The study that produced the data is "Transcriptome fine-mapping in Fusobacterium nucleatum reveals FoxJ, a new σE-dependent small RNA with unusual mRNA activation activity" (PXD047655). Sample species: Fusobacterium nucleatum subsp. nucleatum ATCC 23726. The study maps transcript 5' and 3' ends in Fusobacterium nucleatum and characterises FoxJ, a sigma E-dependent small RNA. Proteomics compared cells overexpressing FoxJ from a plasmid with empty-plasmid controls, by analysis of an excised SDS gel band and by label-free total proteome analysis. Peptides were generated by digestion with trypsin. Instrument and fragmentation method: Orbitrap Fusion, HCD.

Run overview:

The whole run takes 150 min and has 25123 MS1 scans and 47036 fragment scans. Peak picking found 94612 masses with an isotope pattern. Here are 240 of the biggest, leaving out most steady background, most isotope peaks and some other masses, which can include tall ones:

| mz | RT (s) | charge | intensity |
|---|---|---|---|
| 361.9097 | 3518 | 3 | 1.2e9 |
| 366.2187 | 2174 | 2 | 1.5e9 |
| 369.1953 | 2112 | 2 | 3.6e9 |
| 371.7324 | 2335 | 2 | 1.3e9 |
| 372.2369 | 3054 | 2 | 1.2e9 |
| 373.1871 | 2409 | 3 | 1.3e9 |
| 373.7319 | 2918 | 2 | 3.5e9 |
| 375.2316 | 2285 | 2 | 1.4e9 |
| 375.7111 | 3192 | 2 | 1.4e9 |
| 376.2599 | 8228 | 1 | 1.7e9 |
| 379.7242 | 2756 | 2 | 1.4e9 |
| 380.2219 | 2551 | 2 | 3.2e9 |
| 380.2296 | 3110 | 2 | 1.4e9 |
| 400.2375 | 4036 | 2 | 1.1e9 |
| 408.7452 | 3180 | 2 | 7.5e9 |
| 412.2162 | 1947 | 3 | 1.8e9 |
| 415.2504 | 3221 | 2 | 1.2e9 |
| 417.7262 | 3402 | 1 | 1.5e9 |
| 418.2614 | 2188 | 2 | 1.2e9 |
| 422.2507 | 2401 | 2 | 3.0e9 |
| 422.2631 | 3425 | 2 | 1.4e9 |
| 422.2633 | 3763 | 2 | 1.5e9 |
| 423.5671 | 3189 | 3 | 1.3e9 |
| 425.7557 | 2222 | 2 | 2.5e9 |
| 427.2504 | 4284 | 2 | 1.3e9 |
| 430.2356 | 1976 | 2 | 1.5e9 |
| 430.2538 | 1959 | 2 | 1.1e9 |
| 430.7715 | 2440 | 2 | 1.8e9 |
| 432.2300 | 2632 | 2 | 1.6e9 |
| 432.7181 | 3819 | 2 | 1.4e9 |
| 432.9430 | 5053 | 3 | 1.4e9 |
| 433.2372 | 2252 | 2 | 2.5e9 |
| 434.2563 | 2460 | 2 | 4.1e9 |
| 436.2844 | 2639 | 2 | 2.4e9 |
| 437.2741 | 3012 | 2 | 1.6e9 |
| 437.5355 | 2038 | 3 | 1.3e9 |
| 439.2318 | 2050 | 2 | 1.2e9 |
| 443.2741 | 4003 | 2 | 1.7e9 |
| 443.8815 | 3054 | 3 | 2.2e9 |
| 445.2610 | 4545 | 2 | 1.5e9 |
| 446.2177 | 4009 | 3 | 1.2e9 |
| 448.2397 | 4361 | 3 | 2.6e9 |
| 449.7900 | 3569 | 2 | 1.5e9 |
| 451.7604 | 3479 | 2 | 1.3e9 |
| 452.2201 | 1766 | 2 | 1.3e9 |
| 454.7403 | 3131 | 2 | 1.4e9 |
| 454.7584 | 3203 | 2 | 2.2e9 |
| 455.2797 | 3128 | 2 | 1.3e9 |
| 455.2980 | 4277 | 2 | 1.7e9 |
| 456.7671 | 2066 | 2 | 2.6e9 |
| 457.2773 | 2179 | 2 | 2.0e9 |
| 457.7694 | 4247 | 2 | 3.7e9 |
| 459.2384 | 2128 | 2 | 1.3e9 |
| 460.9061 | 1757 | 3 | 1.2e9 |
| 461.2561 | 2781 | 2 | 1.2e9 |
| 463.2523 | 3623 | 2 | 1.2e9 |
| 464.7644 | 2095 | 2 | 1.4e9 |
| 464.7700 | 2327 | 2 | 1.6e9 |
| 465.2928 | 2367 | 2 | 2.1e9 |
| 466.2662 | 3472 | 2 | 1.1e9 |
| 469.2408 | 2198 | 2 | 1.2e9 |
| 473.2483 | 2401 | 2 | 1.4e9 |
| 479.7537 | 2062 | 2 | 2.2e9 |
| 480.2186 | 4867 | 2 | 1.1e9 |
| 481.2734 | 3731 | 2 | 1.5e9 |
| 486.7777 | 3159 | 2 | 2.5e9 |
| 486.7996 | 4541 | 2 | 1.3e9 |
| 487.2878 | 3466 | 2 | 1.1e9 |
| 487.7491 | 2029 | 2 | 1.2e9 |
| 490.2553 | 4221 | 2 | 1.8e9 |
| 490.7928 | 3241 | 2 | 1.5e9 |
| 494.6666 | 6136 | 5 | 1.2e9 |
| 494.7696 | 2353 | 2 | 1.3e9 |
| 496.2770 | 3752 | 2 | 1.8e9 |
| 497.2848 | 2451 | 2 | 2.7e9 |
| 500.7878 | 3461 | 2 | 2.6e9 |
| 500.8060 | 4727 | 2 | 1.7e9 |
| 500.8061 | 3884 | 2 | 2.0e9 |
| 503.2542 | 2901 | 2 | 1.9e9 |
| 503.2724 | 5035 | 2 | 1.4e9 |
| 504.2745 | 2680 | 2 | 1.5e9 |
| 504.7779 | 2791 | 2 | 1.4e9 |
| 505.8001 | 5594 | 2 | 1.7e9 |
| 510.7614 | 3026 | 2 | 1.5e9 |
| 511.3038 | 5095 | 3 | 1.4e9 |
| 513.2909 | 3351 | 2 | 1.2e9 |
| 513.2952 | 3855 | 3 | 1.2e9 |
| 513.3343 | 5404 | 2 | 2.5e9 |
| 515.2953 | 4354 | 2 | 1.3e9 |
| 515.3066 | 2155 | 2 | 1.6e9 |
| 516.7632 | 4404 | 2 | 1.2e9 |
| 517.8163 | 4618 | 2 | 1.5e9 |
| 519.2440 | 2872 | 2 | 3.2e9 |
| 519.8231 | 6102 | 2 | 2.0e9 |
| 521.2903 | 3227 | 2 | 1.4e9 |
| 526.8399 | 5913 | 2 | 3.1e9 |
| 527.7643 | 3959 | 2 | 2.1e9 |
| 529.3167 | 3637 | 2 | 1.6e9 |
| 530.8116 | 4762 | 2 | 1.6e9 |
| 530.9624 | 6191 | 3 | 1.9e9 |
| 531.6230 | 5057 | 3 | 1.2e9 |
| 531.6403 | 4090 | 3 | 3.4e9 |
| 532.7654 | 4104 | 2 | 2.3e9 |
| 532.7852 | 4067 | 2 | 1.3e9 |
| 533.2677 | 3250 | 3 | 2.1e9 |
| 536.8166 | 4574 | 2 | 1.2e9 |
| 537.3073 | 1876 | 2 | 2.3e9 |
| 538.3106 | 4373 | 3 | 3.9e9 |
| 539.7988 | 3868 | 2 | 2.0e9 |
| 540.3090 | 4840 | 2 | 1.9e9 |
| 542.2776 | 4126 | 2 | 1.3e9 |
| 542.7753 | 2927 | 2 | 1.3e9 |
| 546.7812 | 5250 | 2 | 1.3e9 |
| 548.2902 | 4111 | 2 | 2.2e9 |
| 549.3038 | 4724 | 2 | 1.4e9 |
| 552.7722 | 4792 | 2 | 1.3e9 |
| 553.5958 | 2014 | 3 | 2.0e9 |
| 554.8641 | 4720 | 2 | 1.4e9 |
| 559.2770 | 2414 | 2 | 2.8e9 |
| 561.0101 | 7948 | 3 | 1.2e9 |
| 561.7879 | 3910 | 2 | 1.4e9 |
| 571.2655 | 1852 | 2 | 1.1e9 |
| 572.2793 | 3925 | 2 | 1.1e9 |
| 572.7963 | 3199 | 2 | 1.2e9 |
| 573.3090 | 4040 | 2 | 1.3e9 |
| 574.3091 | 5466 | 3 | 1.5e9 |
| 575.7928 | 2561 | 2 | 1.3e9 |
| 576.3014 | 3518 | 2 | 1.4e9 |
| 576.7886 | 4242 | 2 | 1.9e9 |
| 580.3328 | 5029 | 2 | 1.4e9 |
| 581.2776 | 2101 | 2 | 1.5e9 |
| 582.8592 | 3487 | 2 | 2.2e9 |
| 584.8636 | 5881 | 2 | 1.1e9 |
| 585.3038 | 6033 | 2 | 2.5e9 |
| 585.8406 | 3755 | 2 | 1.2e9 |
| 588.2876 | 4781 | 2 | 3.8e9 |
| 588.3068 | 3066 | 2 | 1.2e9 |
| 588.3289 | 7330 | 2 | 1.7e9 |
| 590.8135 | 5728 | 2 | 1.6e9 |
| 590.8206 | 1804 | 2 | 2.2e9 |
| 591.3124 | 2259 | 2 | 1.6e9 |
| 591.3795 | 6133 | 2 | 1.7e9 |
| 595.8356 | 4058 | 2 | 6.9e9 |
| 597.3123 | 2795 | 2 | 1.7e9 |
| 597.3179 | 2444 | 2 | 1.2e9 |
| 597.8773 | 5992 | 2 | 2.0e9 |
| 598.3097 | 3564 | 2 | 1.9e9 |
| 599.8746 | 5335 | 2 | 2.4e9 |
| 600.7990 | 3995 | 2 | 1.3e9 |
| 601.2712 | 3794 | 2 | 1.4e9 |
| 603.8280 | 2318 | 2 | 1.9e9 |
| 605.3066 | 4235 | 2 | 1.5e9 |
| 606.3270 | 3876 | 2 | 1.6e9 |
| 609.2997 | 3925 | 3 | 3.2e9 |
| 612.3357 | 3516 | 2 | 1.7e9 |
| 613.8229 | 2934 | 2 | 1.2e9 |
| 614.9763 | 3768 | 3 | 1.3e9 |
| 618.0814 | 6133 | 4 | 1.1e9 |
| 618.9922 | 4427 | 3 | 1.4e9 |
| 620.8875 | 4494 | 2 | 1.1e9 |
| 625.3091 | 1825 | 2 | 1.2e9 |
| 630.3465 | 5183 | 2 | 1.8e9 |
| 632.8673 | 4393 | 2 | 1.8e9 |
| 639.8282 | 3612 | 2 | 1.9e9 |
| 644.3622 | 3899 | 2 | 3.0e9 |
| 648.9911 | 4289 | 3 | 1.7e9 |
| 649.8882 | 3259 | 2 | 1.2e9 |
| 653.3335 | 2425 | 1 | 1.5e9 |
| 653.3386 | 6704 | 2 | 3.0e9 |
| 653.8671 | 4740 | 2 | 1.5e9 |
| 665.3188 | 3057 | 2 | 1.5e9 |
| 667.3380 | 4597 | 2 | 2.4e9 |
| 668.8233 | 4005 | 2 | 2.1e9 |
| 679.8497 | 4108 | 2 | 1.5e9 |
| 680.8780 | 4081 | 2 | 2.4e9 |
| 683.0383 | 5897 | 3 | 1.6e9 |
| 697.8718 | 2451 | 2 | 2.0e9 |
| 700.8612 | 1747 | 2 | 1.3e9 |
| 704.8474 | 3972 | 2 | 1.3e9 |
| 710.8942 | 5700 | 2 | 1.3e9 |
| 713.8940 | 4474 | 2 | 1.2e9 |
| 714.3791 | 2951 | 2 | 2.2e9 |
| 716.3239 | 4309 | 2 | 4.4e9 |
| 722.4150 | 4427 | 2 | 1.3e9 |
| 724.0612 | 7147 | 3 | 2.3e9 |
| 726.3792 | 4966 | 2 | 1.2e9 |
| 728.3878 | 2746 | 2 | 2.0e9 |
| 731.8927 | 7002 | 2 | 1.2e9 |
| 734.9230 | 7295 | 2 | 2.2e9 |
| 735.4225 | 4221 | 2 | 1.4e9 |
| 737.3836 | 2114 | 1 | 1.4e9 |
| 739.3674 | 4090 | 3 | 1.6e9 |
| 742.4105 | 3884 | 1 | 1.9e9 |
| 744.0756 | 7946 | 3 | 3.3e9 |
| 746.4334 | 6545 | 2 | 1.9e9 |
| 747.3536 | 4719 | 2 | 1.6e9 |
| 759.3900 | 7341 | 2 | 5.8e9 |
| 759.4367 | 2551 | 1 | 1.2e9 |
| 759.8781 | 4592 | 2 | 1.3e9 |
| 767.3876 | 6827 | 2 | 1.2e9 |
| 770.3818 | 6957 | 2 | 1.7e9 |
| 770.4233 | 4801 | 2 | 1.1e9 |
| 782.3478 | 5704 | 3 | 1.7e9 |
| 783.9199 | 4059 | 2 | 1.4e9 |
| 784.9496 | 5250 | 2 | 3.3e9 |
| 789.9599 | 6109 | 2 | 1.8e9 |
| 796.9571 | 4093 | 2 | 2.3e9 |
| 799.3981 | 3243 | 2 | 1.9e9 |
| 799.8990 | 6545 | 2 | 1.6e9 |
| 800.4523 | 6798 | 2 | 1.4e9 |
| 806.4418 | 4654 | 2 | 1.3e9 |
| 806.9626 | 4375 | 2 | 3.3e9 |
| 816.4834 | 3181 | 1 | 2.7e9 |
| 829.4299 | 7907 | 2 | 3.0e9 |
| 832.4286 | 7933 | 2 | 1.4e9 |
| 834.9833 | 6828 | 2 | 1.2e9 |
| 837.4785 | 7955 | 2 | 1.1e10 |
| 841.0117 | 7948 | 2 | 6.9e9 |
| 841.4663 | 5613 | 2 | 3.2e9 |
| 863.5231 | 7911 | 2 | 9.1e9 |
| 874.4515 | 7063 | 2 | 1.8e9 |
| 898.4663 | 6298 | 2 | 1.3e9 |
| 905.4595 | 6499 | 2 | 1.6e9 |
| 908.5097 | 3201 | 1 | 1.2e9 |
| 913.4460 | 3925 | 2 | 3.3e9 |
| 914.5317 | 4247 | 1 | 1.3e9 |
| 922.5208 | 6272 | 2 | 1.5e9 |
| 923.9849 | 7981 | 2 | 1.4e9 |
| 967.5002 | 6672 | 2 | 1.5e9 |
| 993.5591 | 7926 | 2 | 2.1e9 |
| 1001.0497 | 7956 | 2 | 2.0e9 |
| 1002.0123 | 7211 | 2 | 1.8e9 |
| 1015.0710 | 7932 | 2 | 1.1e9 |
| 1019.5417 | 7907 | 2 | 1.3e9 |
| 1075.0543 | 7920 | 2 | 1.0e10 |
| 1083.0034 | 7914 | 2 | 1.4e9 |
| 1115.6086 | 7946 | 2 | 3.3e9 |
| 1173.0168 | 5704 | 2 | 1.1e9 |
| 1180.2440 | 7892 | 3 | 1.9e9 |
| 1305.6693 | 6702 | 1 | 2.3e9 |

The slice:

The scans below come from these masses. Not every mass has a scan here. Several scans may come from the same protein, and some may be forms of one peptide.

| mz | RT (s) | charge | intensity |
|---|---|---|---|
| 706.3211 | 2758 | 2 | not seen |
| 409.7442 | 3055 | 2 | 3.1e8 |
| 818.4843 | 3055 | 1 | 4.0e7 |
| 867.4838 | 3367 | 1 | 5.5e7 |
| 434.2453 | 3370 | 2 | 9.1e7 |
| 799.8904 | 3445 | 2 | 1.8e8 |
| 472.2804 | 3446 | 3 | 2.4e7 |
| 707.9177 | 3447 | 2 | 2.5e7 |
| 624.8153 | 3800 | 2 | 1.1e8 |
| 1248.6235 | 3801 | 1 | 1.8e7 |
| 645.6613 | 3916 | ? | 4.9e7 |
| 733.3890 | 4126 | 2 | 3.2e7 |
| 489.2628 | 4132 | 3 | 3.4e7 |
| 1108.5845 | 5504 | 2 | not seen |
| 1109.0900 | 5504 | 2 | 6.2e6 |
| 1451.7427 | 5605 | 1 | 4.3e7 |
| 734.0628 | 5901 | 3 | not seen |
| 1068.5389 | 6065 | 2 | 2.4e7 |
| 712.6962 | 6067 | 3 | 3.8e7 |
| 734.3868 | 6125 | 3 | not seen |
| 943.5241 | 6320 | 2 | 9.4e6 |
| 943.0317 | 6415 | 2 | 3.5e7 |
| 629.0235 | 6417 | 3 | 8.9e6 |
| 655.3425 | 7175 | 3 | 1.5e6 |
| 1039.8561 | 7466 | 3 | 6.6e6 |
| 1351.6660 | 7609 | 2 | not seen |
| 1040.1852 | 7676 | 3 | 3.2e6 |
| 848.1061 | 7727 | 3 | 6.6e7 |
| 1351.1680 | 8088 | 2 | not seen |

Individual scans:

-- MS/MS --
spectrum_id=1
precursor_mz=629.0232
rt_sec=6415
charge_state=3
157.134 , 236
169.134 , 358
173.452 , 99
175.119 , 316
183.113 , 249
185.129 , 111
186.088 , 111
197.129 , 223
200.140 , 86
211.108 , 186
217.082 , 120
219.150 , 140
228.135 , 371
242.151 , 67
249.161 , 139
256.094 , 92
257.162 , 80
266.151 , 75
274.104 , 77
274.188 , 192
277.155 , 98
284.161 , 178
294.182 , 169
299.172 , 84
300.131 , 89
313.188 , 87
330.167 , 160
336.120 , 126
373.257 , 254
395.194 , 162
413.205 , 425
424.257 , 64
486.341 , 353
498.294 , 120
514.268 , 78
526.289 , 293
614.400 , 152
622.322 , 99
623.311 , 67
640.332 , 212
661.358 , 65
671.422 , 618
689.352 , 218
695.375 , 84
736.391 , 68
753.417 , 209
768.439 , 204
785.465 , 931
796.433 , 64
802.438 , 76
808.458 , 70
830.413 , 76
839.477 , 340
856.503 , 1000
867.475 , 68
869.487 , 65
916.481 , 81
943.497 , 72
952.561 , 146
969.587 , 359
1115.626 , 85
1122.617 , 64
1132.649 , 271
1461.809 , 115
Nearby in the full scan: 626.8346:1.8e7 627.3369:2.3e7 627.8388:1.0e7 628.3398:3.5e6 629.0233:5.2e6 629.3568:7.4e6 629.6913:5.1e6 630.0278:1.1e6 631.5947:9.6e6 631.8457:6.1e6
Peak annotations:
175.119 y1 +R
274.188 y2 +V
373.257 y3 +V
486.341 y4 +L
614.400 y5 +Q
671.422 y6 +G
785.465 y7 +N
856.503 y8 +A
969.587 y9 +L
1132.649 y10 +Y
1461.809 y13 +SEI
228.135 b2 +LN
424.257 b4 +PV
640.332 b6 +SE
753.417 b7 +I
916.481 b8 +Y
257.162 y2-NH3
768.439 y7-NH3
839.477 y8-NH3
952.561 y9-NH3
1115.626 y10-NH3
211.108 b2-NH3
622.322 b6-H2O
623.311 b6-NH3
736.391 b7-NH3
200.140 a2
157.134 internal LA-CO
169.134 internal PV-CO
185.129 internal LA
186.088 internal AN
197.129 internal PV
217.082 internal SE
242.151 internal QL
249.161 internal IY-CO
266.151 internal PVS-H2O
277.155 internal IY
284.161 internal PVS
299.172 internal LAN
300.131 internal NGQ
330.167 internal SEI
413.205 internal PVSE
526.289 internal PVSEI
689.352 internal PVSEIY
Rank 1: LNPVSEIYLANGQLVVR
Match confidence: very high, 99%
Source protein: MORN repeat protein (HMPREF0397_1393, D5RDV8)

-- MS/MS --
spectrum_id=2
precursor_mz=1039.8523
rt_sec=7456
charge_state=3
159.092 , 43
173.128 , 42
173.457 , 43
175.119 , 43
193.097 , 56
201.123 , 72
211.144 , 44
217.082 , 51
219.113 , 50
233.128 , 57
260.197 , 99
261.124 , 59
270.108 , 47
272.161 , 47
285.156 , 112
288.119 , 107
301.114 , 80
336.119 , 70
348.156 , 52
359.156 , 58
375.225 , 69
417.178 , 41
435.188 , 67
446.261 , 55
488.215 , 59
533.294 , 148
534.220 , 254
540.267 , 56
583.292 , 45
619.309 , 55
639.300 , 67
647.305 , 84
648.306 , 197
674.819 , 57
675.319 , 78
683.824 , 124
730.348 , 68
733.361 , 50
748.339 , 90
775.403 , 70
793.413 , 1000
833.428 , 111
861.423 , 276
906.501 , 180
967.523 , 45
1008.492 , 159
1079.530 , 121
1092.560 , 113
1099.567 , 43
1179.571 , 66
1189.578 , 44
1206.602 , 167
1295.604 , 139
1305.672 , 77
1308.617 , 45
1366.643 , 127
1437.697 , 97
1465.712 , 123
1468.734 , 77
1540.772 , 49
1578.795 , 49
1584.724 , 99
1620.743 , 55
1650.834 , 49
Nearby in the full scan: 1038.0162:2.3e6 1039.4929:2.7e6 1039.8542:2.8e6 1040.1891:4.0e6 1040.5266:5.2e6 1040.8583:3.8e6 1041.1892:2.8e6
Peak annotations:
260.197 y2 +LK
375.225 y3 +D
446.261 y4 +A
533.294 y5 +S
793.413 y7 +PY
906.501 y8 +I
1092.560 y10 +GE
1206.602 y11 +N
1305.672 y12 +V
1468.734 y13 +Y
748.339 b6
861.423 b7 +I
1008.492 b8 +F
1079.530 b9 +A
540.267 b9++
1295.604 b11 +TD
648.306 b11++
1366.643 b12 +A
683.824 b12++
1465.712 b13 +V
733.361 b13++
1578.795 b14 +I
775.403 y7-H2O
1189.578 y11-NH3
639.300 b11-H2O++
674.819 b12-H2O++
833.428 a7
211.144 internal IP
217.082 internal DT
219.113 internal FA
233.128 internal PY-CO
261.124 internal PY
270.108 internal ATD-H2O
288.119 internal ATD
301.114 internal NGE
348.156 internal PYS
359.156 internal ATDA
435.188 internal FATD
534.220 internal PYSAD
647.305 internal PYSADL
675.319 b12-H2O++ 13C
Rank 1: FNRDTNIFATDAVIAYVNGEIPYSADLK
Match confidence: very high, 99%
Source protein: MORN repeat protein (HMPREF0397_1393, D5RDV8)

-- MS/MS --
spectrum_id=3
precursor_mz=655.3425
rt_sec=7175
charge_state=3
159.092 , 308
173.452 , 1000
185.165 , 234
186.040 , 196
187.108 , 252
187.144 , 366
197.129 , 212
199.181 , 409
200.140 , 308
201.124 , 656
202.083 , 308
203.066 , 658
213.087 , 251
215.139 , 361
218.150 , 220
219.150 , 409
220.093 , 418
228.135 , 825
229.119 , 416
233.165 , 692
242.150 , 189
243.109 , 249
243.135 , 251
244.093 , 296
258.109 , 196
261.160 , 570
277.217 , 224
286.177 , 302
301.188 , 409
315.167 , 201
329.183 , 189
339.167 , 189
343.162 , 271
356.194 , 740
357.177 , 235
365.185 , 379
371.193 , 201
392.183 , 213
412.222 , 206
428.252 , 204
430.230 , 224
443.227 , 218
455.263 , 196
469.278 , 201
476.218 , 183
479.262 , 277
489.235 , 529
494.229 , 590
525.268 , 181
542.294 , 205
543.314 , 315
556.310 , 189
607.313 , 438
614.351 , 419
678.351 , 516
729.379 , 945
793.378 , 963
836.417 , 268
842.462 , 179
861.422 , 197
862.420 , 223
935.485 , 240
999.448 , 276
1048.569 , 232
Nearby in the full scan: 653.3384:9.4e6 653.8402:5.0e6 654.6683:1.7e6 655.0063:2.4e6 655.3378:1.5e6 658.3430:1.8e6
Peak annotations: none
Rank 1: unknown

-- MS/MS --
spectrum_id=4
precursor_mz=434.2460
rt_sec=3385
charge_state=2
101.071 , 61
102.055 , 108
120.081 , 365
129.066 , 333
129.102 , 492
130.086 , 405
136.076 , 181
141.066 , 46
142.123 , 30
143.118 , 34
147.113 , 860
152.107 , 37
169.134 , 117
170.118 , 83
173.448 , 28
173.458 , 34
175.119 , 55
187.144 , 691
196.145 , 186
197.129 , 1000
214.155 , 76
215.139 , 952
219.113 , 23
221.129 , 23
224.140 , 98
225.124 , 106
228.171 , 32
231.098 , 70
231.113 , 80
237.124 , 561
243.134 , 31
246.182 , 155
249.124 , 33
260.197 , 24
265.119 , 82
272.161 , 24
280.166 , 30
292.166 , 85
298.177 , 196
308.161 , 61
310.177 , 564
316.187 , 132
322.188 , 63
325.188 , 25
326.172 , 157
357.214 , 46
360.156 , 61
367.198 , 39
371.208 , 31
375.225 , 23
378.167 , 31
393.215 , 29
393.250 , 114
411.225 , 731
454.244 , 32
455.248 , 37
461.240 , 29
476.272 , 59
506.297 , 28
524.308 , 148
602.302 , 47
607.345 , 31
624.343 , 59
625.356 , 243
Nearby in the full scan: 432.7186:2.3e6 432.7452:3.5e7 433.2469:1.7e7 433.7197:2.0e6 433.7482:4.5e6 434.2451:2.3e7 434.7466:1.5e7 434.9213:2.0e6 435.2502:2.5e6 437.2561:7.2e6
Peak annotations:
147.113 y1 +K
310.177 y2 +Y
411.225 y3 +T
524.308 y4 +I
625.356 y5 +T
243.134 b2 +EI
129.102 y1-H2O
130.086 y1-NH3
292.166 y2-H2O
393.215 y3-H2O
506.297 y4-H2O
607.345 y5-H2O
225.124 b2-H2O
326.172 b3-H2O
102.055 a1
215.139 a2
316.187 a3
237.124 internal TY-CO
265.119 internal TY
136.076 Y immonium
Rank 1: EITITYK
Match confidence: very high, 99%
Source protein: MORN repeat protein (HMPREF0397_1393, D5RDV8)

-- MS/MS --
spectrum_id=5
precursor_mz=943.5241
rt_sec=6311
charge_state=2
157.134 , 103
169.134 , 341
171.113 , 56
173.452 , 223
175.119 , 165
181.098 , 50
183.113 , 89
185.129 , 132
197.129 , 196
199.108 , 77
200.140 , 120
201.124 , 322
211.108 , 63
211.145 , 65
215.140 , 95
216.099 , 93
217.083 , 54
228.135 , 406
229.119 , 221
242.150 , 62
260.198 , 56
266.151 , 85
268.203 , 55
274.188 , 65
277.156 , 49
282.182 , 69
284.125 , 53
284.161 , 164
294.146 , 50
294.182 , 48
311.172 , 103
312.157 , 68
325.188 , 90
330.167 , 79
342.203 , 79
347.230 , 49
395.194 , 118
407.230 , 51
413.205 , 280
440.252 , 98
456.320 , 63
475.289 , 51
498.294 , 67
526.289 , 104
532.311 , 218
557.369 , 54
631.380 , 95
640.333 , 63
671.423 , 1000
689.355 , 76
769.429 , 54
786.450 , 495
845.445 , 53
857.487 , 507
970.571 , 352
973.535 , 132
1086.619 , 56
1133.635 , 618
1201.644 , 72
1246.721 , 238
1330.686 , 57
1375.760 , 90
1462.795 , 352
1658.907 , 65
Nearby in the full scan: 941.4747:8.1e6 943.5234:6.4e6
Against scan 1, this peptide measures about 0.99 Da heavier. The peaks in common include scan 1's b2, b6, y1, y2 and y6. Shifted by that mass: that scan's y7 to 786.450, y8 to 857.487, y9 to 970.571, y10 to 1133.635, y13 to 1462.795.
Peak annotations:
175.119 y1 +R
274.188 y2 +V
671.423 y6
786.450 y7 +N[Deamidated]
857.487 y8 +A
970.571 y9 +L
1133.635 y10 +Y
1246.721 y11 +I
1375.760 y12 +E
1462.795 y13 +S
1658.907 y15 +PV
228.135 b2 +LN
325.188 b3 +P
640.333 b6 +VSE
769.429 y7-NH3
211.108 b2-NH3
407.230 b4-NH3
200.140 a2
157.134 internal LA-CO
169.134 internal PV-CO
185.129 internal LA
197.129 internal PV
217.083 internal SE
242.150 internal QL
266.151 internal PVS-H2O
277.156 internal IY
284.161 internal PVS
311.172 internal NPV
312.157 internal SEI-H2O
330.167 internal SEI
413.205 internal PVSE
526.289 internal PVSEI
689.355 internal PVSEIY
Rank 1: LNPVSEIYLAN[Deamidated]GQLVVR
Match confidence: very high, 99%
Source protein: MORN repeat protein (HMPREF0397_1393, D5RDV8)

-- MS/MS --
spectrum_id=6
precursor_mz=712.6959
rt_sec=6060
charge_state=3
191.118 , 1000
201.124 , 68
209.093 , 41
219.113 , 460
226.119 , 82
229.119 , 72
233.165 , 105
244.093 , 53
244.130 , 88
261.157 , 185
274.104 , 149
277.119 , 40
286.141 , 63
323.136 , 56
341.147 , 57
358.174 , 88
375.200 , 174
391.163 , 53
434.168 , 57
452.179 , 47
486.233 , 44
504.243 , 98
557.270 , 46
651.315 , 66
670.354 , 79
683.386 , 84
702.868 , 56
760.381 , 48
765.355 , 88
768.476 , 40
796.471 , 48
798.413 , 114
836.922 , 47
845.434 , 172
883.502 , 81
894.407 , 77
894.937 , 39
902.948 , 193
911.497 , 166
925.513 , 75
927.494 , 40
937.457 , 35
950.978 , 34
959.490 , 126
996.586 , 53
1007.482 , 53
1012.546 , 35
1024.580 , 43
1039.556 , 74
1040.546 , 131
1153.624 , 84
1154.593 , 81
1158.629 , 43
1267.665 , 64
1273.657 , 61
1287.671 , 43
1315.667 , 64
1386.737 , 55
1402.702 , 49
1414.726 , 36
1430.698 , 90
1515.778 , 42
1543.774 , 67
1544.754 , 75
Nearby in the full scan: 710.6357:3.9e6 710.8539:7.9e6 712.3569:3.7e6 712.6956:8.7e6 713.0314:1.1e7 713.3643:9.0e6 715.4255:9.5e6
Peak annotations:
261.157 y2 +NK
375.200 y3 +N
651.315 y5 +FE
765.355 y6 +N
1007.482 y8 +IE
702.868 y11++ +RIQ
760.381 y12++ +D
845.434 y14++ +GI
902.948 y15++ +D
959.490 y16++ +L
219.113 b2 +AF
504.243 b5 +LDG
244.130 y2-NH3
358.174 y3-NH3
836.922 y14-NH3++
950.978 y16-NH3++
486.233 b5-H2O
191.118 a2
201.124 internal LD-CO
229.119 internal LD
244.093 internal EN
277.119 internal FE
286.141 internal LDG
391.163 internal ENF
Rank 1: AFLDGIDRIQIENFENNK
Match confidence: very high, 99%
Source protein: MORN repeat protein (HMPREF0397_1393, D5RDV8)

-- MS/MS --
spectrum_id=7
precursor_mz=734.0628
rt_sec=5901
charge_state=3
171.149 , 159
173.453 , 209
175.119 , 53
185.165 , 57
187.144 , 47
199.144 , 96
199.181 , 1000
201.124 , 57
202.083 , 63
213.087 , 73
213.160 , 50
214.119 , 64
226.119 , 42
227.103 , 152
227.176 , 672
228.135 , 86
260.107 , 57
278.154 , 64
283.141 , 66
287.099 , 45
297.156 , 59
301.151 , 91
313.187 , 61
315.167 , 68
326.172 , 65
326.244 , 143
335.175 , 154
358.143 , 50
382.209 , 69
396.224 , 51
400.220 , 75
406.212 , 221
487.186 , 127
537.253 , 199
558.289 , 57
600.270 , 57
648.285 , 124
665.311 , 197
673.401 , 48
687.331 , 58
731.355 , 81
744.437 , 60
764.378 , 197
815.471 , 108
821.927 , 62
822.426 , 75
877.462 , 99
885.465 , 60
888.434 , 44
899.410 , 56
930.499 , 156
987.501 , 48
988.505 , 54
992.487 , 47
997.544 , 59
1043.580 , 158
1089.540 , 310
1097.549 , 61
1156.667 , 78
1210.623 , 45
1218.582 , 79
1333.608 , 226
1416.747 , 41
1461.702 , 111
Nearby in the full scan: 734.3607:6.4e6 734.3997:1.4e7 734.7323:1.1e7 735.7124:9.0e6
Peak annotations:
278.154 y2 +MK
335.175 y3 +G
406.212 y4 +A
537.253 y5 +M
665.311 y6 +Q
764.378 y7 +V
877.462 y8 +I
992.487 y9 +D
1089.540 y10 +P
1218.582 y11 +E
1333.608 y12 +D
1461.702 y13 +K
731.355 y13++
888.434 y16++ +NSL
987.501 y18++ +VV
227.176 b2 +LI
326.244 b3 +V
648.285 y6-NH3
199.181 a2
171.149 internal VV-CO
185.165 internal IV-CO
199.144 internal VV
201.124 internal SL
202.083 internal NS
213.087 internal PD
213.160 internal IV
214.119 internal VN
227.103 internal EP
228.135 internal VQ
260.107 internal QM
283.141 internal VNS-H2O
297.156 internal NSL-H2O
301.151 internal VNS
313.187 internal VVN
315.167 internal NSL
326.172 internal PDI
400.220 internal VVNS
Rank 1: LIVVNSLKDEPDIVQMAGMK
Match confidence: very high, 99%
Source protein: MORN repeat protein (HMPREF0397_1393, D5RDV8)
Looks chimeric with: GVNNGVPEM[Oxidation]EIIDAAEIQKR (3+), giving y1 175.119, y5 673.401, y6 744.437, y7 815.471, y8 930.499, y9 1043.580, y10 1156.667

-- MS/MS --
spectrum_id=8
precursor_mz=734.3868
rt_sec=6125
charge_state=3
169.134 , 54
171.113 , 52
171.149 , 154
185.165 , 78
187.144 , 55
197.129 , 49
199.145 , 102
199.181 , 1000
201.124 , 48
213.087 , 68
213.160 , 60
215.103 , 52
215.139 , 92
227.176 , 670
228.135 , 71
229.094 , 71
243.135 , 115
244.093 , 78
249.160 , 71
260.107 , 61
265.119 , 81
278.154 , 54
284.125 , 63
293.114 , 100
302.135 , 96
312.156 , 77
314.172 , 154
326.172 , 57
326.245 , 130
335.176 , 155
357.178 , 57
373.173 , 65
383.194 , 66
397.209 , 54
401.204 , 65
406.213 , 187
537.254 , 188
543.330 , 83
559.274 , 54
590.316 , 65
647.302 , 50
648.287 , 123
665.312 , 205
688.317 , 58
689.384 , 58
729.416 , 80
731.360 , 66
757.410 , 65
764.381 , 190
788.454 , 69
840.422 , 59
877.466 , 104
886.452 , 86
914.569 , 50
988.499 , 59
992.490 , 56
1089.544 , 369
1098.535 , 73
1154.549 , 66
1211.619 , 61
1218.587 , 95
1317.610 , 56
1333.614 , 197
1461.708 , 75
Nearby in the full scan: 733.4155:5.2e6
Against scan 7, this peptide measures about 0.97 Da heavier. Shared peaks include that scan's y7, y8, y9, y10, y11, y12, y13 and y13++.
Peak annotations:
278.154 y2 +MK
335.176 y3 +G
406.213 y4 +A
537.254 y5 +M
665.312 y6 +Q
764.381 y7 +V
877.466 y8 +I
992.490 y9 +D
1089.544 y10 +P
1218.587 y11 +E
1333.614 y12 +D
1461.708 y13 +K
731.360 y13++
227.176 b2 +LI
326.245 b3 +V
648.287 y6-NH3
199.181 a2
171.149 internal VV-CO
185.165 internal IV-CO
199.145 internal VV
201.124 internal SL
213.087 internal PD
213.160 internal IV
215.103 internal VN[Deamidated]
228.135 internal VQ
260.107 internal QM
284.125 internal VN[Deamidated]S-H2O
302.135 internal VN[Deamidated]S
314.172 internal VVN[Deamidated]
326.172 internal PDI
373.173 internal KDE
401.204 internal VVN[Deamidated]S
Rank 1: LIVVN[Deamidated]SLKDEPDIVQMAGMK
Match confidence: high, 85%
Other contenders: LIVVNSLKDEPDIVQMAGMK isolated at M+1, very low, 5%
The extra dalton could be deamidation or an isotope peak.
Source protein: MORN repeat protein (HMPREF0397_1393, D5RDV8)

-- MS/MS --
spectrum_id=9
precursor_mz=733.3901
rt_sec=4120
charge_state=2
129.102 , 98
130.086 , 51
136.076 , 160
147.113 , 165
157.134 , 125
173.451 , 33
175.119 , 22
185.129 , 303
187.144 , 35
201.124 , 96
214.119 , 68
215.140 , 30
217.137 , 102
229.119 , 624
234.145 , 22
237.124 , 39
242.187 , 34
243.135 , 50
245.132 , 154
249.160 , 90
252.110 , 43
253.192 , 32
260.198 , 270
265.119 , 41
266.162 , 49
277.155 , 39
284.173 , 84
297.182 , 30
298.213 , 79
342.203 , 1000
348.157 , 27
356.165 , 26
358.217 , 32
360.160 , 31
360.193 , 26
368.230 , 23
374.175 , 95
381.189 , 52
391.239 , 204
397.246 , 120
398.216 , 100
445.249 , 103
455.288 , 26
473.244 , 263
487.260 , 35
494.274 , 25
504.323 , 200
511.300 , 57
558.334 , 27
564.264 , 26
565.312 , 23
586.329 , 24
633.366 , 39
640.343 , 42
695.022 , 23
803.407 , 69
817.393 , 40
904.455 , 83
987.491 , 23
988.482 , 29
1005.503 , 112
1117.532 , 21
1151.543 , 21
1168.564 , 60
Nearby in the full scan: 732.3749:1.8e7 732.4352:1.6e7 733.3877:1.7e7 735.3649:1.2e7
Peak annotations:
147.113 y1 +K
284.173 y2 +H
398.216 y3 +N
511.300 y4 +I
640.343 y5 +E
803.407 y6 +Y
904.455 y7 +T
1005.503 y8 +T
1168.564 y9 +Y
185.129 b2 +LA
298.213 b3 +L
129.102 y1-H2O
130.086 y1-NH3
266.162 y2-H2O
381.189 y3-NH3
494.274 y4-NH3
987.491 y8-H2O
988.482 y8-NH3
1151.543 y9-NH3
157.134 a2
136.076 Y immonium
Rank 1: LALYTTYEINHK
Match confidence: very high, 99%
Source protein: MORN repeat protein (HMPREF0397_1393, D5RDV8)

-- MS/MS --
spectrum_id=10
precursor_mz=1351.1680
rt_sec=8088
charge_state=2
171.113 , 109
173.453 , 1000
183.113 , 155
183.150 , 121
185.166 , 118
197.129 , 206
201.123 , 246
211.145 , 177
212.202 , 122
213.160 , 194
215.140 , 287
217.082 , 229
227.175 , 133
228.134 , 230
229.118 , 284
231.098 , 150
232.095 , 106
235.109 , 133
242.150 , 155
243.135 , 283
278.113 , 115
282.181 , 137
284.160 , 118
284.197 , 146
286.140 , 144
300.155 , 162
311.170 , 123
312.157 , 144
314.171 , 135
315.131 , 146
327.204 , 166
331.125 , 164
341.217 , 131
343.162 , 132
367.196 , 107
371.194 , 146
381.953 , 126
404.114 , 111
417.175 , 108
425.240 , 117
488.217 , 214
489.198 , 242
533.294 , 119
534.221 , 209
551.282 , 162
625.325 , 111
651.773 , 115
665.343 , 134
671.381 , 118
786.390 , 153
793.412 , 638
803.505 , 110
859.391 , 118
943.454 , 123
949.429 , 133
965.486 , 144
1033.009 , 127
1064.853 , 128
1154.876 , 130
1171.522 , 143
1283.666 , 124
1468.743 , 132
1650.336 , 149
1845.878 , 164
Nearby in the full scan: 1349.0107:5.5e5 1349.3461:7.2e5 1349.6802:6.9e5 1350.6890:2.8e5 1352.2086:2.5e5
Peak annotations:
533.294 y5
793.412 y7 +PY
217.082 b2 +DT
331.125 b3 +N
949.429 b9
Rank 1: DTNIFATDAVIAYVN[Deamidated]GEIPYSADLK
Match confidence: very low, 30%
Other contenders: DTNIFATDAVIAYVNGEIPYSADLK isolated at M+1, very low, 25%; none of these, low, 45%
The extra dalton could be deamidation or an isotope peak.
Source protein: MORN repeat protein (HMPREF0397_1393, D5RDV8), if the peptide is right

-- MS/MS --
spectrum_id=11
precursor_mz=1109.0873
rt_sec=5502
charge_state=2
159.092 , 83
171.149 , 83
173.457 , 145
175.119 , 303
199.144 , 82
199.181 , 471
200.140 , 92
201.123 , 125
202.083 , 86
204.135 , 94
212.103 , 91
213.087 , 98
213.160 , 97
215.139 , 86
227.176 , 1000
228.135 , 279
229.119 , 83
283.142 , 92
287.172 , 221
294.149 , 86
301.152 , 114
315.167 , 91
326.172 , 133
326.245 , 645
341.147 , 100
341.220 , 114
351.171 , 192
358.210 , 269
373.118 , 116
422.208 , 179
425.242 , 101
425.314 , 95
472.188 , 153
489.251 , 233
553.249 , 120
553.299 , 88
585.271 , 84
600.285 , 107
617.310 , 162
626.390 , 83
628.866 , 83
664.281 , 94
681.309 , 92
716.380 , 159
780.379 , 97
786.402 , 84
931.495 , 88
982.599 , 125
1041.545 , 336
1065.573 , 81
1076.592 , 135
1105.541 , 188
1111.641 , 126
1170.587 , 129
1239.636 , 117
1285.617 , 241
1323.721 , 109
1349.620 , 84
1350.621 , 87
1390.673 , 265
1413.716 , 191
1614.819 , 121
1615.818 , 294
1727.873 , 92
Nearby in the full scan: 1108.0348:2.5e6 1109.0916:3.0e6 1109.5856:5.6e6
Peak annotations:
294.149 y2 +M[Oxidation]K
351.171 y3 +G
422.208 y4 +A
553.249 y5 +M
681.309 y6 +Q
780.379 y7 +V
1105.541 y10 +PDI
1349.620 y12 +DE
227.176 b2 +LI
326.245 b3 +V
425.314 b4 +V
626.390 b6 +NS
982.599 b9 +LKD
1111.641 b10 +E
1323.721 b12 +PD
287.172 y3-CH4SO
358.210 y4-CH4SO
489.251 y5-CH4SO
617.310 y6-CH4SO
664.281 y6-NH3
716.380 y7-CH4SO
1041.545 y10-CH4SO
1170.587 y11-CH4SO
1285.617 y12-CH4SO
1413.716 y13-CH4SO
1727.873 y16-CH4SO
199.181 a2
1076.592 prec-CH4SO++
283.142 internal VNS-H2O
301.152 internal VNS
315.167 internal NSL
326.172 internal PDI
341.220 internal IVQ
425.242 internal PDIV
553.299 internal PDIVQ
1350.621 y12 13C
Rank 1: LIVVNSLKDEPDIVQMAGM[Oxidation]K isolated at M+1
Match confidence: very high, 99%
Source protein: MORN repeat protein (HMPREF0397_1393, D5RDV8)

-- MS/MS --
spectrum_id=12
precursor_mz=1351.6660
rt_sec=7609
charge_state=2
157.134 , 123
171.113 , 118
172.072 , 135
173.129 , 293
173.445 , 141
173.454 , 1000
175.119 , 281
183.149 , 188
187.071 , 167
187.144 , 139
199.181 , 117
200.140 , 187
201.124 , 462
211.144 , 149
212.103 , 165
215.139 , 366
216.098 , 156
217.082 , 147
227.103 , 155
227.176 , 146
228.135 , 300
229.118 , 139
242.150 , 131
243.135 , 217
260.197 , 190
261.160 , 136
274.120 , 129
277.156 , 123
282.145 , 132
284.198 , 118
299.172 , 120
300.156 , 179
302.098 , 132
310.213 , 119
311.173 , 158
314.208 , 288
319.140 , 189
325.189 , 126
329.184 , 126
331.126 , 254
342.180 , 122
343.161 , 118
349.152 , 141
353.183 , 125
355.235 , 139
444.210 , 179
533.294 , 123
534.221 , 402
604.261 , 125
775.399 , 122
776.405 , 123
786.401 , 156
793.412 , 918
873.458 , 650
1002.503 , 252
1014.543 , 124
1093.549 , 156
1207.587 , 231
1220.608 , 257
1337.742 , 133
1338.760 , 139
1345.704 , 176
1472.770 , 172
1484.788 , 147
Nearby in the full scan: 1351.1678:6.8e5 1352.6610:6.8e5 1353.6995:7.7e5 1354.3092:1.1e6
Peak annotations:
260.197 y2 +LK
533.294 y5 +SAD
793.412 y7 +PY
1207.587 y11
217.082 b2 +DT
331.126 b3 +N
444.210 b4 +I
775.399 y7-H2O
776.405 y7-H2O 13C
Rank 1: DTNIFATDAVIAYVN[Deamidated]GEIPYSADLK isolated at M+1
Match confidence: low, 40%
Other contenders: none of these, low, 60%
Source protein: MORN repeat protein (HMPREF0397_1393, D5RDV8), if the peptide is right

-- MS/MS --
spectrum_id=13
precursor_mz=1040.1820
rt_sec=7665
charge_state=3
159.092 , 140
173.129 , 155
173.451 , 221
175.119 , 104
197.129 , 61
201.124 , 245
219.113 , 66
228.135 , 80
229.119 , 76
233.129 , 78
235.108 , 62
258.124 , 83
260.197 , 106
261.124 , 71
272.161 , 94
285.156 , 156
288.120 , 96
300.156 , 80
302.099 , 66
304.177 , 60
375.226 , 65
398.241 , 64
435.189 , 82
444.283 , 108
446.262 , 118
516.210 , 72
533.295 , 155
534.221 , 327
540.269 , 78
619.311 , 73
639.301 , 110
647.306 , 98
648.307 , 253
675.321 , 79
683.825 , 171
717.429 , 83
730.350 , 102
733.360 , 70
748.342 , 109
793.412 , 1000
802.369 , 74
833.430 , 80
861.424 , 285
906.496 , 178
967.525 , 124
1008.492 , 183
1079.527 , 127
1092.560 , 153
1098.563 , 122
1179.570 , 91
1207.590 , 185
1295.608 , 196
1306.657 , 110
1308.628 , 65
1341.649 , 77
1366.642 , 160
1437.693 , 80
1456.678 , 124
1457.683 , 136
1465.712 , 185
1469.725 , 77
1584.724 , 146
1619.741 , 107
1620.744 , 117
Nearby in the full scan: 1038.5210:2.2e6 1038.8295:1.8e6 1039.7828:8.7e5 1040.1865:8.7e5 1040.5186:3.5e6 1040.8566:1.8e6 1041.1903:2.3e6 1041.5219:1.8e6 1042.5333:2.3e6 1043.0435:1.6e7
Relative to scan 2, the neutral mass is about 0.99 Da heavier. Recurring here: that scan's b13++, y2, y3, y4, y5, y7, y8 and y10. Shifted by that mass: that scan's y11 to 1207.590, y12 to 1306.657, y13 to 1469.725.
Peak annotations:
260.197 y2 +LK
375.226 y3 +D
446.262 y4 +A
533.295 y5 +S
793.412 y7 +PY
906.496 y8 +I
1092.560 y10 +GE
1207.590 y11 +N[Deamidated]
1306.657 y12 +V
1469.725 y13 +Y
748.342 b6
861.424 b7 +I
1008.492 b8 +F
1079.527 b9 +A
540.269 b9++
1295.608 b11 +TD
648.307 b11++
1366.642 b12 +A
683.825 b12++
1465.712 b13 +V
733.360 b13++
258.124 b4-H2O++
639.301 b11-H2O++
833.430 a7
201.124 internal DL-CO
219.113 internal FA
228.135 internal NI
229.119 internal DL
233.129 internal PY-CO
235.108 internal AY
261.124 internal PY
288.120 internal ATD
300.156 internal GEI
302.099 internal N[Deamidated]GE
435.189 internal FATD
534.221 internal PYSAD
647.306 internal PYSADL
Rank 1: FNRDTNIFATDAVIAYVN[Deamidated]GEIPYSADLK
Match confidence: very high, 99%
Source protein: MORN repeat protein (HMPREF0397_1393, D5RDV8)

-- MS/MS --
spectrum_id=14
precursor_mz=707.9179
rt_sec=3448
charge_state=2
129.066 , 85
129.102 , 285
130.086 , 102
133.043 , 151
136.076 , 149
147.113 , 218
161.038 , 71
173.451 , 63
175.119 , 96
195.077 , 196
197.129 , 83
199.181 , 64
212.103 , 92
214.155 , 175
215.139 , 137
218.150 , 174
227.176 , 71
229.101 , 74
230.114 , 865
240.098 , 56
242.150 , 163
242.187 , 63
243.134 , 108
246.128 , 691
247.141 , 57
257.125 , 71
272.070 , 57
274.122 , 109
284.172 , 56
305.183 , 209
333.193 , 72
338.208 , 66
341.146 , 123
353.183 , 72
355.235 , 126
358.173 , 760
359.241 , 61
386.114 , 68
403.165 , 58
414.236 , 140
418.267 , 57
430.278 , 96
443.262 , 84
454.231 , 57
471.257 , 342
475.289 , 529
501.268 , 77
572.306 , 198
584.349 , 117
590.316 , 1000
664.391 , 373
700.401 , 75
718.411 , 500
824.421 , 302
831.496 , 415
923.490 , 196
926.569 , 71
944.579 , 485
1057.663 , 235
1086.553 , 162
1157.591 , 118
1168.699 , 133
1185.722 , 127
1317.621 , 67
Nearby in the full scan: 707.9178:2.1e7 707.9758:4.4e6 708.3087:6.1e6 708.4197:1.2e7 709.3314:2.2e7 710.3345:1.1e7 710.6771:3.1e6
Peak annotations:
147.113 y1 +K
218.150 y2 +A
305.183 y3 +S
418.267 y4 +L
475.289 y5 +G
590.316 y6 +N[Deamidated]
718.411 y7 +K
831.496 y8 +I
944.579 y9 +I
1057.663 y10 +I
1185.722 y11 +Q
230.114 b2 +TQ
358.173 b3 +Q
471.257 b4 +I
129.102 y1-H2O
130.086 y1-NH3
572.306 y6-H2O
700.401 y7-H2O
926.569 y9-H2O
1168.699 y11-NH3
212.103 b2-H2O
341.146 b3-NH3
454.231 b4-NH3
443.262 a4
199.181 internal II-CO
214.155 internal QI-CO
227.176 internal II
242.150 internal QI
242.187 internal IK
257.125 internal QQ
355.235 internal QII
414.236 internal IKN[Deamidated]G
Rank 1: TQQIIIKN[Deamidated]GLSAK
Match confidence: very high, 99%
Source protein: MORN repeat protein (HMPREF0397_1393, D5RDV8)

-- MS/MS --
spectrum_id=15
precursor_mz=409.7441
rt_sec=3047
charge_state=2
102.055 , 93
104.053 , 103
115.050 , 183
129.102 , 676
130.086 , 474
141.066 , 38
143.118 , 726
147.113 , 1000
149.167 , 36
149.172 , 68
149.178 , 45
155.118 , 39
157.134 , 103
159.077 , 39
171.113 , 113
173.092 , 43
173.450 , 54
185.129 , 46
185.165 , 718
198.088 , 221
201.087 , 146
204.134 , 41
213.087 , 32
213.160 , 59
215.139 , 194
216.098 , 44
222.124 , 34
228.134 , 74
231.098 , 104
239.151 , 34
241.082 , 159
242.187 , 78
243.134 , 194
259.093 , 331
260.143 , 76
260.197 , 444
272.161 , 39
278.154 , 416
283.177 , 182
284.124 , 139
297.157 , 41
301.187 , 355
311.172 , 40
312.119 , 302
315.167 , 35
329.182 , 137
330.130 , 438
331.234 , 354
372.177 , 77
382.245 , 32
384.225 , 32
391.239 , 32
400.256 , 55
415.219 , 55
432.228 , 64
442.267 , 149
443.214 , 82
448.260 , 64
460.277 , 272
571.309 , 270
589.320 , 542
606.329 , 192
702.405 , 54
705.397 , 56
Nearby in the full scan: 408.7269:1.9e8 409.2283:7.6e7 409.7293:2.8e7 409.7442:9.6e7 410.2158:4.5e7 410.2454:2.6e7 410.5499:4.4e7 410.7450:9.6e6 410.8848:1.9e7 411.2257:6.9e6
Peak annotations:
147.113 y1 +K
278.154 y2 +M
391.239 y3 +I
448.260 y4 +G
606.329 y6 +GT
705.397 y7 +V
213.160 b2 +LV
129.102 y1-H2O
130.086 y1-NH3
260.143 y2-H2O
185.165 a2
242.187 a3
198.088 internal GTG-H2O
216.098 internal GTG
272.161 internal TGI
315.167 internal VGTG
329.182 internal GTGI
104.053 M immonium
Rank 1: LVGTGIMK
Match confidence: very high, 99%
Source protein: MORN repeat protein (HMPREF0397_1393, D5RDV8)

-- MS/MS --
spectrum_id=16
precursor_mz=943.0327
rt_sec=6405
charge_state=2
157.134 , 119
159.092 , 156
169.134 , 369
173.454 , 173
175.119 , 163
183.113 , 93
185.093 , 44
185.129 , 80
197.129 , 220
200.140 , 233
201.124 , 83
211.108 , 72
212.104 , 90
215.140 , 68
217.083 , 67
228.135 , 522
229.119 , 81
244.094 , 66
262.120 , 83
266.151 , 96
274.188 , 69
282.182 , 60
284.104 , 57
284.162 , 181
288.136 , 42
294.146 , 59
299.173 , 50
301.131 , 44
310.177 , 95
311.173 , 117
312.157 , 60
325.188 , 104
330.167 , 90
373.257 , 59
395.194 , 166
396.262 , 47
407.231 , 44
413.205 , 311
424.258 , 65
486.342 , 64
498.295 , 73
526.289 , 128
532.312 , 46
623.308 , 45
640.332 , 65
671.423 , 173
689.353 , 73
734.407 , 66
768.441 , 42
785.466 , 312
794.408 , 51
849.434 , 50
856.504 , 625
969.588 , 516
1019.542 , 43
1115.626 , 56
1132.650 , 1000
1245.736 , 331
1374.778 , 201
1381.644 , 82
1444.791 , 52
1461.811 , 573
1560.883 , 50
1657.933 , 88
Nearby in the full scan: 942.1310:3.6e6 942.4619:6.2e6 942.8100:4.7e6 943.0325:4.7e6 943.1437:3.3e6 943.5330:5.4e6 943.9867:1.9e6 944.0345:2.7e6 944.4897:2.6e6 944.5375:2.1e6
Same neutral mass as scan 1, in a different charge state and at about the same time. Recurring here: that scan's y3, y4, y6, y7, y8, y9, y10 and y13.
Peak annotations:
175.119 y1 +R
274.188 y2 +V
373.257 y3 +V
486.342 y4 +L
671.423 y6 +GQ
785.466 y7 +N
856.504 y8 +A
969.588 y9 +L
1132.650 y10 +Y
1245.736 y11 +I
1374.778 y12 +E
1461.811 y13 +S
1560.883 y14 +V
1657.933 y15 +P
228.135 b2 +LN
325.188 b3 +P
424.258 b4 +V
640.332 b6 +SE
768.441 y7-NH3
1115.626 y10-NH3
1444.791 y13-NH3
211.108 b2-NH3
407.231 b4-NH3
623.308 b6-NH3
200.140 a2
396.262 a4
157.134 internal LA-CO
169.134 internal PV-CO
185.129 internal LA
197.129 internal PV
212.104 internal NP
217.083 internal SE
266.151 internal PVS-H2O
284.162 internal PVS
299.173 internal LAN
311.173 internal NPV
312.157 internal SEI-H2O
330.167 internal SEI
413.205 internal PVSE
526.289 internal PVSEI
689.353 internal PVSEIY
Rank 1: LNPVSEIYLANGQLVVR
Match confidence: very high, 99%
Source protein: MORN repeat protein (HMPREF0397_1393, D5RDV8)

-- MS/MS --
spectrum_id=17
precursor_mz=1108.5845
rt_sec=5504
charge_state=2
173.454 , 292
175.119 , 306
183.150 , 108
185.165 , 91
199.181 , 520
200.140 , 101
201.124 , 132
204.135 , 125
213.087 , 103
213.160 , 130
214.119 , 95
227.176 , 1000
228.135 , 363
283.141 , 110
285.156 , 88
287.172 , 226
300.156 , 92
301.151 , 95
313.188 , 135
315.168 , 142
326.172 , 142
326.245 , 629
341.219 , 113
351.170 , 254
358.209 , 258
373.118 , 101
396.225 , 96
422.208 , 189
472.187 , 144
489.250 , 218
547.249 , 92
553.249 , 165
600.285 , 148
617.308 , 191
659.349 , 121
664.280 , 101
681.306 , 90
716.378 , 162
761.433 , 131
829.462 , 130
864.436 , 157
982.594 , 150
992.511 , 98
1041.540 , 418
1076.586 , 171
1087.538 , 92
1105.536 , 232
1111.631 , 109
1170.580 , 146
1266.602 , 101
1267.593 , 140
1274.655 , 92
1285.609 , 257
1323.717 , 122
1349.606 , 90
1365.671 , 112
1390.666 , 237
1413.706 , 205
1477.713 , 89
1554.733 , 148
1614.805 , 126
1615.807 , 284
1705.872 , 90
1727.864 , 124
Against scan 7, this peptide measures about 15.99 Da heavier. Shared peaks include scan 7's b2 and b3. Moved by the same mass: that scan's y3 to 351.170, y4 to 422.208, y5 to 553.249, y6 to 681.306, y10 to 1105.536.
Peak annotations:
351.170 y3 +GM[Oxidation]K
422.208 y4 +A
553.249 y5 +M
681.306 y6 +Q
1105.536 y10
1349.606 y12 +DE
1477.713 y13 +K
227.176 b2 +LI
326.245 b3 +V
982.594 b9
1111.631 b10 +E
1323.717 b12 +PD
287.172 y3-CH4SO
358.209 y4-CH4SO
489.250 y5-CH4SO
617.308 y6-CH4SO
664.280 y6-NH3
716.378 y7-CH4SO
829.462 y8-CH4SO
1041.540 y10-CH4SO
1087.538 y10-H2O
1170.580 y11-CH4SO
1285.609 y12-CH4SO
1413.706 y13-CH4SO
1727.864 y16-CH4SO
199.181 a2
1076.586 prec-CH4SO++
283.141 internal VNS-H2O
301.151 internal VNS
313.188 internal VVN
315.168 internal NSL
326.172 internal PDI
341.219 internal IVQ
Rank 1: LIVVNSLKDEPDIVQMAGM[Oxidation]K
Match confidence: very high, 99%
Source protein: MORN repeat protein (HMPREF0397_1393, D5RDV8)

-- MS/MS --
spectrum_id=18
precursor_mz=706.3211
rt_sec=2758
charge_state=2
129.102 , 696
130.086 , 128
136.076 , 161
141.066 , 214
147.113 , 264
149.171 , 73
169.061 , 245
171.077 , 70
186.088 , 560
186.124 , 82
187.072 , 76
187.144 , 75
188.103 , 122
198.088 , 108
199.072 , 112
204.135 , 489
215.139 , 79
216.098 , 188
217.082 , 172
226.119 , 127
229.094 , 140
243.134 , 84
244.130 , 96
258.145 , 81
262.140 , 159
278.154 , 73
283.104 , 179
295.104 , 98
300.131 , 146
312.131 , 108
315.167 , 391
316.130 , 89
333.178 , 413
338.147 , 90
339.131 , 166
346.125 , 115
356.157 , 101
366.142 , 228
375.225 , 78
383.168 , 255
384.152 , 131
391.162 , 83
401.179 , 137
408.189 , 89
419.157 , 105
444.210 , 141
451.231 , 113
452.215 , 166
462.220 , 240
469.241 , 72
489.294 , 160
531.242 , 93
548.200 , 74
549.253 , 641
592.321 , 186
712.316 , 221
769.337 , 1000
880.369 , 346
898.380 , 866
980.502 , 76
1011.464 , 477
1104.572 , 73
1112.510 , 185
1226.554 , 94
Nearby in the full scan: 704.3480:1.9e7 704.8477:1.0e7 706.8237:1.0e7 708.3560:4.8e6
Peak annotations:
147.113 y1 +K
204.135 y2 +G
333.178 y3 +E
462.220 y4 +E
549.253 y5 +S
712.316 y6 +Y
769.337 y7 +G
898.380 y8 +E
1011.464 y9 +L
1112.510 y10 +T
1226.554 y11 +N
186.088 b2 +AN
300.131 b3 +N
401.179 b4 +T
129.102 y1-H2O
130.086 y1-NH3
186.124 y2-H2O
315.167 y3-H2O
444.210 y4-H2O
531.242 y5-H2O
880.369 y8-H2O
169.061 b2-NH3
283.104 b3-NH3
383.168 b4-H2O
384.152 b4-NH3
187.072 internal EG
187.144 internal TL-CO
188.103 internal NT-CO
198.088 internal NT-H2O
199.072 internal SE-H2O
215.139 internal TL
216.098 internal NT
217.082 internal SE
229.094 internal NN
243.134 internal LE
346.125 internal SEE
136.076 Y immonium
Rank 1: ANNTLEGYSEEGK
Match confidence: very high, 99%
Source protein: MORN repeat protein (HMPREF0397_1393, D5RDV8)

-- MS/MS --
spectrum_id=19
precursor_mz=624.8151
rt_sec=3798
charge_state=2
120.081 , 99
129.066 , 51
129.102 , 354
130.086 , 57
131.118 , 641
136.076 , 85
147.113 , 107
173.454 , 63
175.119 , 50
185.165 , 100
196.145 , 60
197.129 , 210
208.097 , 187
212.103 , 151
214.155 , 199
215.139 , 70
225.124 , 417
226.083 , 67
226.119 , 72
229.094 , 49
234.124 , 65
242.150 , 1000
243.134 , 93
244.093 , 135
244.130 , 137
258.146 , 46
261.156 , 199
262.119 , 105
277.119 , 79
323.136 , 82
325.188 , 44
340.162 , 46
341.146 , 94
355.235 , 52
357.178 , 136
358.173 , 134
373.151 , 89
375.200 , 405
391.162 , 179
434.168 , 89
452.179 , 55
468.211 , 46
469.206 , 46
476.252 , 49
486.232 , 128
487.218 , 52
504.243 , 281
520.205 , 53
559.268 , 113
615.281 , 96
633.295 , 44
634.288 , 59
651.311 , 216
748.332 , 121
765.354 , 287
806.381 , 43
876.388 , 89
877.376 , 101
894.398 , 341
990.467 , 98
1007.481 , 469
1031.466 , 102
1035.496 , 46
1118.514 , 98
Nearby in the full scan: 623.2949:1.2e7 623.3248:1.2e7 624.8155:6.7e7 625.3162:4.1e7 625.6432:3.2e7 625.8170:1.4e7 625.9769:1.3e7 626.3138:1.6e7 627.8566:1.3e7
Against scan 6, this peptide measures about 887.45 Da lighter. The peaks in common include that scan's y2, y3, y5, y6 and y8.
Peak annotations:
147.113 y1 +K
261.156 y2 +N
375.200 y3 +N
504.243 y4 +E
651.311 y5 +F
765.354 y6 +N
894.398 y7 +E
1007.481 y8 +I
242.150 b2 +IQ
355.235 b3 +I
129.102 y1-H2O
130.086 y1-NH3
244.130 y2-NH3
358.173 y3-NH3
486.232 y4-H2O
487.218 y4-NH3
633.295 y5-H2O
634.288 y5-NH3
748.332 y6-NH3
876.388 y7-H2O
877.376 y7-NH3
1118.514 y9-NH3
559.268 y9-H2O++
225.124 b2-NH3
214.155 a2
215.139 internal IE-CO
226.083 internal EN-H2O
229.094 internal NN
234.124 internal NF-CO
243.134 internal IE
244.093 internal EN
262.119 internal NF
277.119 internal FE
357.178 internal IEN
373.151 internal ENF-H2O
391.162 internal ENF
520.205 internal ENFE
120.081 F immonium
Rank 1: IQIENFENNK
Match confidence: very high, 99%
Source protein: MORN repeat protein (HMPREF0397_1393, D5RDV8)

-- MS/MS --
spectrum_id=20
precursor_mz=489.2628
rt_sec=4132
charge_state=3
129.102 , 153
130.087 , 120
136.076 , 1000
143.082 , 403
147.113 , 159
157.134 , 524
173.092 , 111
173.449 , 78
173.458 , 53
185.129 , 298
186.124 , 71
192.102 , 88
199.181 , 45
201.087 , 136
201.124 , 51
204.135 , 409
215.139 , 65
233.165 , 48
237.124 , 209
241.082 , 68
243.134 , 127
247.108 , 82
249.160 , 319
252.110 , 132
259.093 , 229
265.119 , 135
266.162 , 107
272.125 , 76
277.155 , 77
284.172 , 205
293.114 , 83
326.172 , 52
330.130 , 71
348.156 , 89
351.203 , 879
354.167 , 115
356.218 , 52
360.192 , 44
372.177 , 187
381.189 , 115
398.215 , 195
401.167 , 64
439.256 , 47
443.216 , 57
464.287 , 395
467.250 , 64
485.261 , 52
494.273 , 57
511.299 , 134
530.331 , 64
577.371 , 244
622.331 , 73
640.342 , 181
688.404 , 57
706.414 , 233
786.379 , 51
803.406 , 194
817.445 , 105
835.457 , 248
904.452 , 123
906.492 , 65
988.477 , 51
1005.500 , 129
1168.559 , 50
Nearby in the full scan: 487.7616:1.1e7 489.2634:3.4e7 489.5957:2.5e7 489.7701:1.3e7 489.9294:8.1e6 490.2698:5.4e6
The same neutral mass as scan 9, at another charge and at about the same time. Shared peaks include that scan's y2, y3, y4, y5, y6, y7, y8 and y9.
Peak annotations:
147.113 y1 +K
284.172 y2 +H
398.215 y3 +N
511.299 y4 +I
640.342 y5 +E
803.406 y6 +Y
904.452 y7 +T
1005.500 y8 +T
1168.559 y9 +Y
185.129 b2 +LA
129.102 y1-H2O
130.087 y1-NH3
266.162 y2-H2O
381.189 y3-NH3
494.273 y4-NH3
622.331 y5-H2O
786.379 y6-NH3
988.477 y8-NH3
157.134 a2
136.076 Y immonium
Rank 1: LALYTTYEINHK
Match confidence: very high, 99%
Source protein: MORN repeat protein (HMPREF0397_1393, D5RDV8)
Looks chimeric with: AAEEIIFGK (2+), giving b2 143.082, y2 204.135, b3 272.125, y3 351.203, b4 401.167, y4 464.287, y5 577.371, y6 706.414, y7 835.457, y8 906.492

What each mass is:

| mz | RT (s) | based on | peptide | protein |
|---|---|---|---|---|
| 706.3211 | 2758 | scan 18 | ANNTLEGYSEEGK | MORN repeat protein (D5RDV8) |
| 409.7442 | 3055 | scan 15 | LVGTGIMK | MORN repeat protein (D5RDV8) |
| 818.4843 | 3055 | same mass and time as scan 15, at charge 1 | LVGTGIMK | MORN repeat protein (D5RDV8) |
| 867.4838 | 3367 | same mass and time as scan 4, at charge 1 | EITITYK | MORN repeat protein (D5RDV8) |
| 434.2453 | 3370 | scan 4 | EITITYK | MORN repeat protein (D5RDV8) |
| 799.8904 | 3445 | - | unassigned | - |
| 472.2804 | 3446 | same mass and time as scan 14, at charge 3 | TQQIIIKN[Deamidated]GLSAK | MORN repeat protein (D5RDV8) |
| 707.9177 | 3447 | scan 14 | TQQIIIKN[Deamidated]GLSAK | MORN repeat protein (D5RDV8) |
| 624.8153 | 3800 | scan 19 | IQIENFENNK | MORN repeat protein (D5RDV8) |
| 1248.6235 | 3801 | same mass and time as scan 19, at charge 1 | IQIENFENNK | MORN repeat protein (D5RDV8) |
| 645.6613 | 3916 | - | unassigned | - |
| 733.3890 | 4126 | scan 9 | LALYTTYEINHK | MORN repeat protein (D5RDV8) |
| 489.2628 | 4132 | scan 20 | LALYTTYEINHK | MORN repeat protein (D5RDV8) |
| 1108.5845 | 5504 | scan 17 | LIVVNSLKDEPDIVQMAGM[Oxidation]K | MORN repeat protein (D5RDV8) |
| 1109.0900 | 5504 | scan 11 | LIVVNSLKDEPDIVQMAGM[Oxidation]K isolated at M+1 | MORN repeat protein (D5RDV8) |
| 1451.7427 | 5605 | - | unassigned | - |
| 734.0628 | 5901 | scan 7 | LIVVNSLKDEPDIVQMAGMK | MORN repeat protein (D5RDV8) |
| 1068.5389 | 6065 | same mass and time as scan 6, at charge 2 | AFLDGIDRIQIENFENNK | MORN repeat protein (D5RDV8) |
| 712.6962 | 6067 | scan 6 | AFLDGIDRIQIENFENNK | MORN repeat protein (D5RDV8) |
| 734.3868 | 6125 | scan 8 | LIVVN[Deamidated]SLKDEPDIVQMAGMK | MORN repeat protein (D5RDV8) |
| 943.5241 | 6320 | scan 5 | LNPVSEIYLAN[Deamidated]GQLVVR | MORN repeat protein (D5RDV8) |
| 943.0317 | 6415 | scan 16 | LNPVSEIYLANGQLVVR | MORN repeat protein (D5RDV8) |
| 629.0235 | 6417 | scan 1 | LNPVSEIYLANGQLVVR | MORN repeat protein (D5RDV8) |
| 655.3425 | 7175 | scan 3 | unassigned | - |
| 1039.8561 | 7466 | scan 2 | FNRDTNIFATDAVIAYVNGEIPYSADLK | MORN repeat protein (D5RDV8) |
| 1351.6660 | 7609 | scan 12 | DTNIFATDAVIAYVN[Deamidated]GEIPYSADLK isolated at M+1 (only a guess) | MORN repeat protein (D5RDV8), if the peptide is right |
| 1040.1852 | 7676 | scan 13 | FNRDTNIFATDAVIAYVN[Deamidated]GEIPYSADLK | MORN repeat protein (D5RDV8) |
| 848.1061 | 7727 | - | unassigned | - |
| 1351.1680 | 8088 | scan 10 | DTNIFATDAVIAYVN[Deamidated]GEIPYSADLK (only a guess) | MORN repeat protein (D5RDV8), if the peptide is right |

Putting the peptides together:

- Scans 1, 2, 4, 5, 6, 7, 8, 9, 11, 13, 14, 15, 16, 17, 18, 19 and 20: 10 peptides of MORN repeat protein (HMPREF0397_1393, D5RDV8). These scans cover residues 50-56, 60-92, 102-118, 123-193 and 244-251 of its 281 residues. Scans 10 and 12 may belong here too.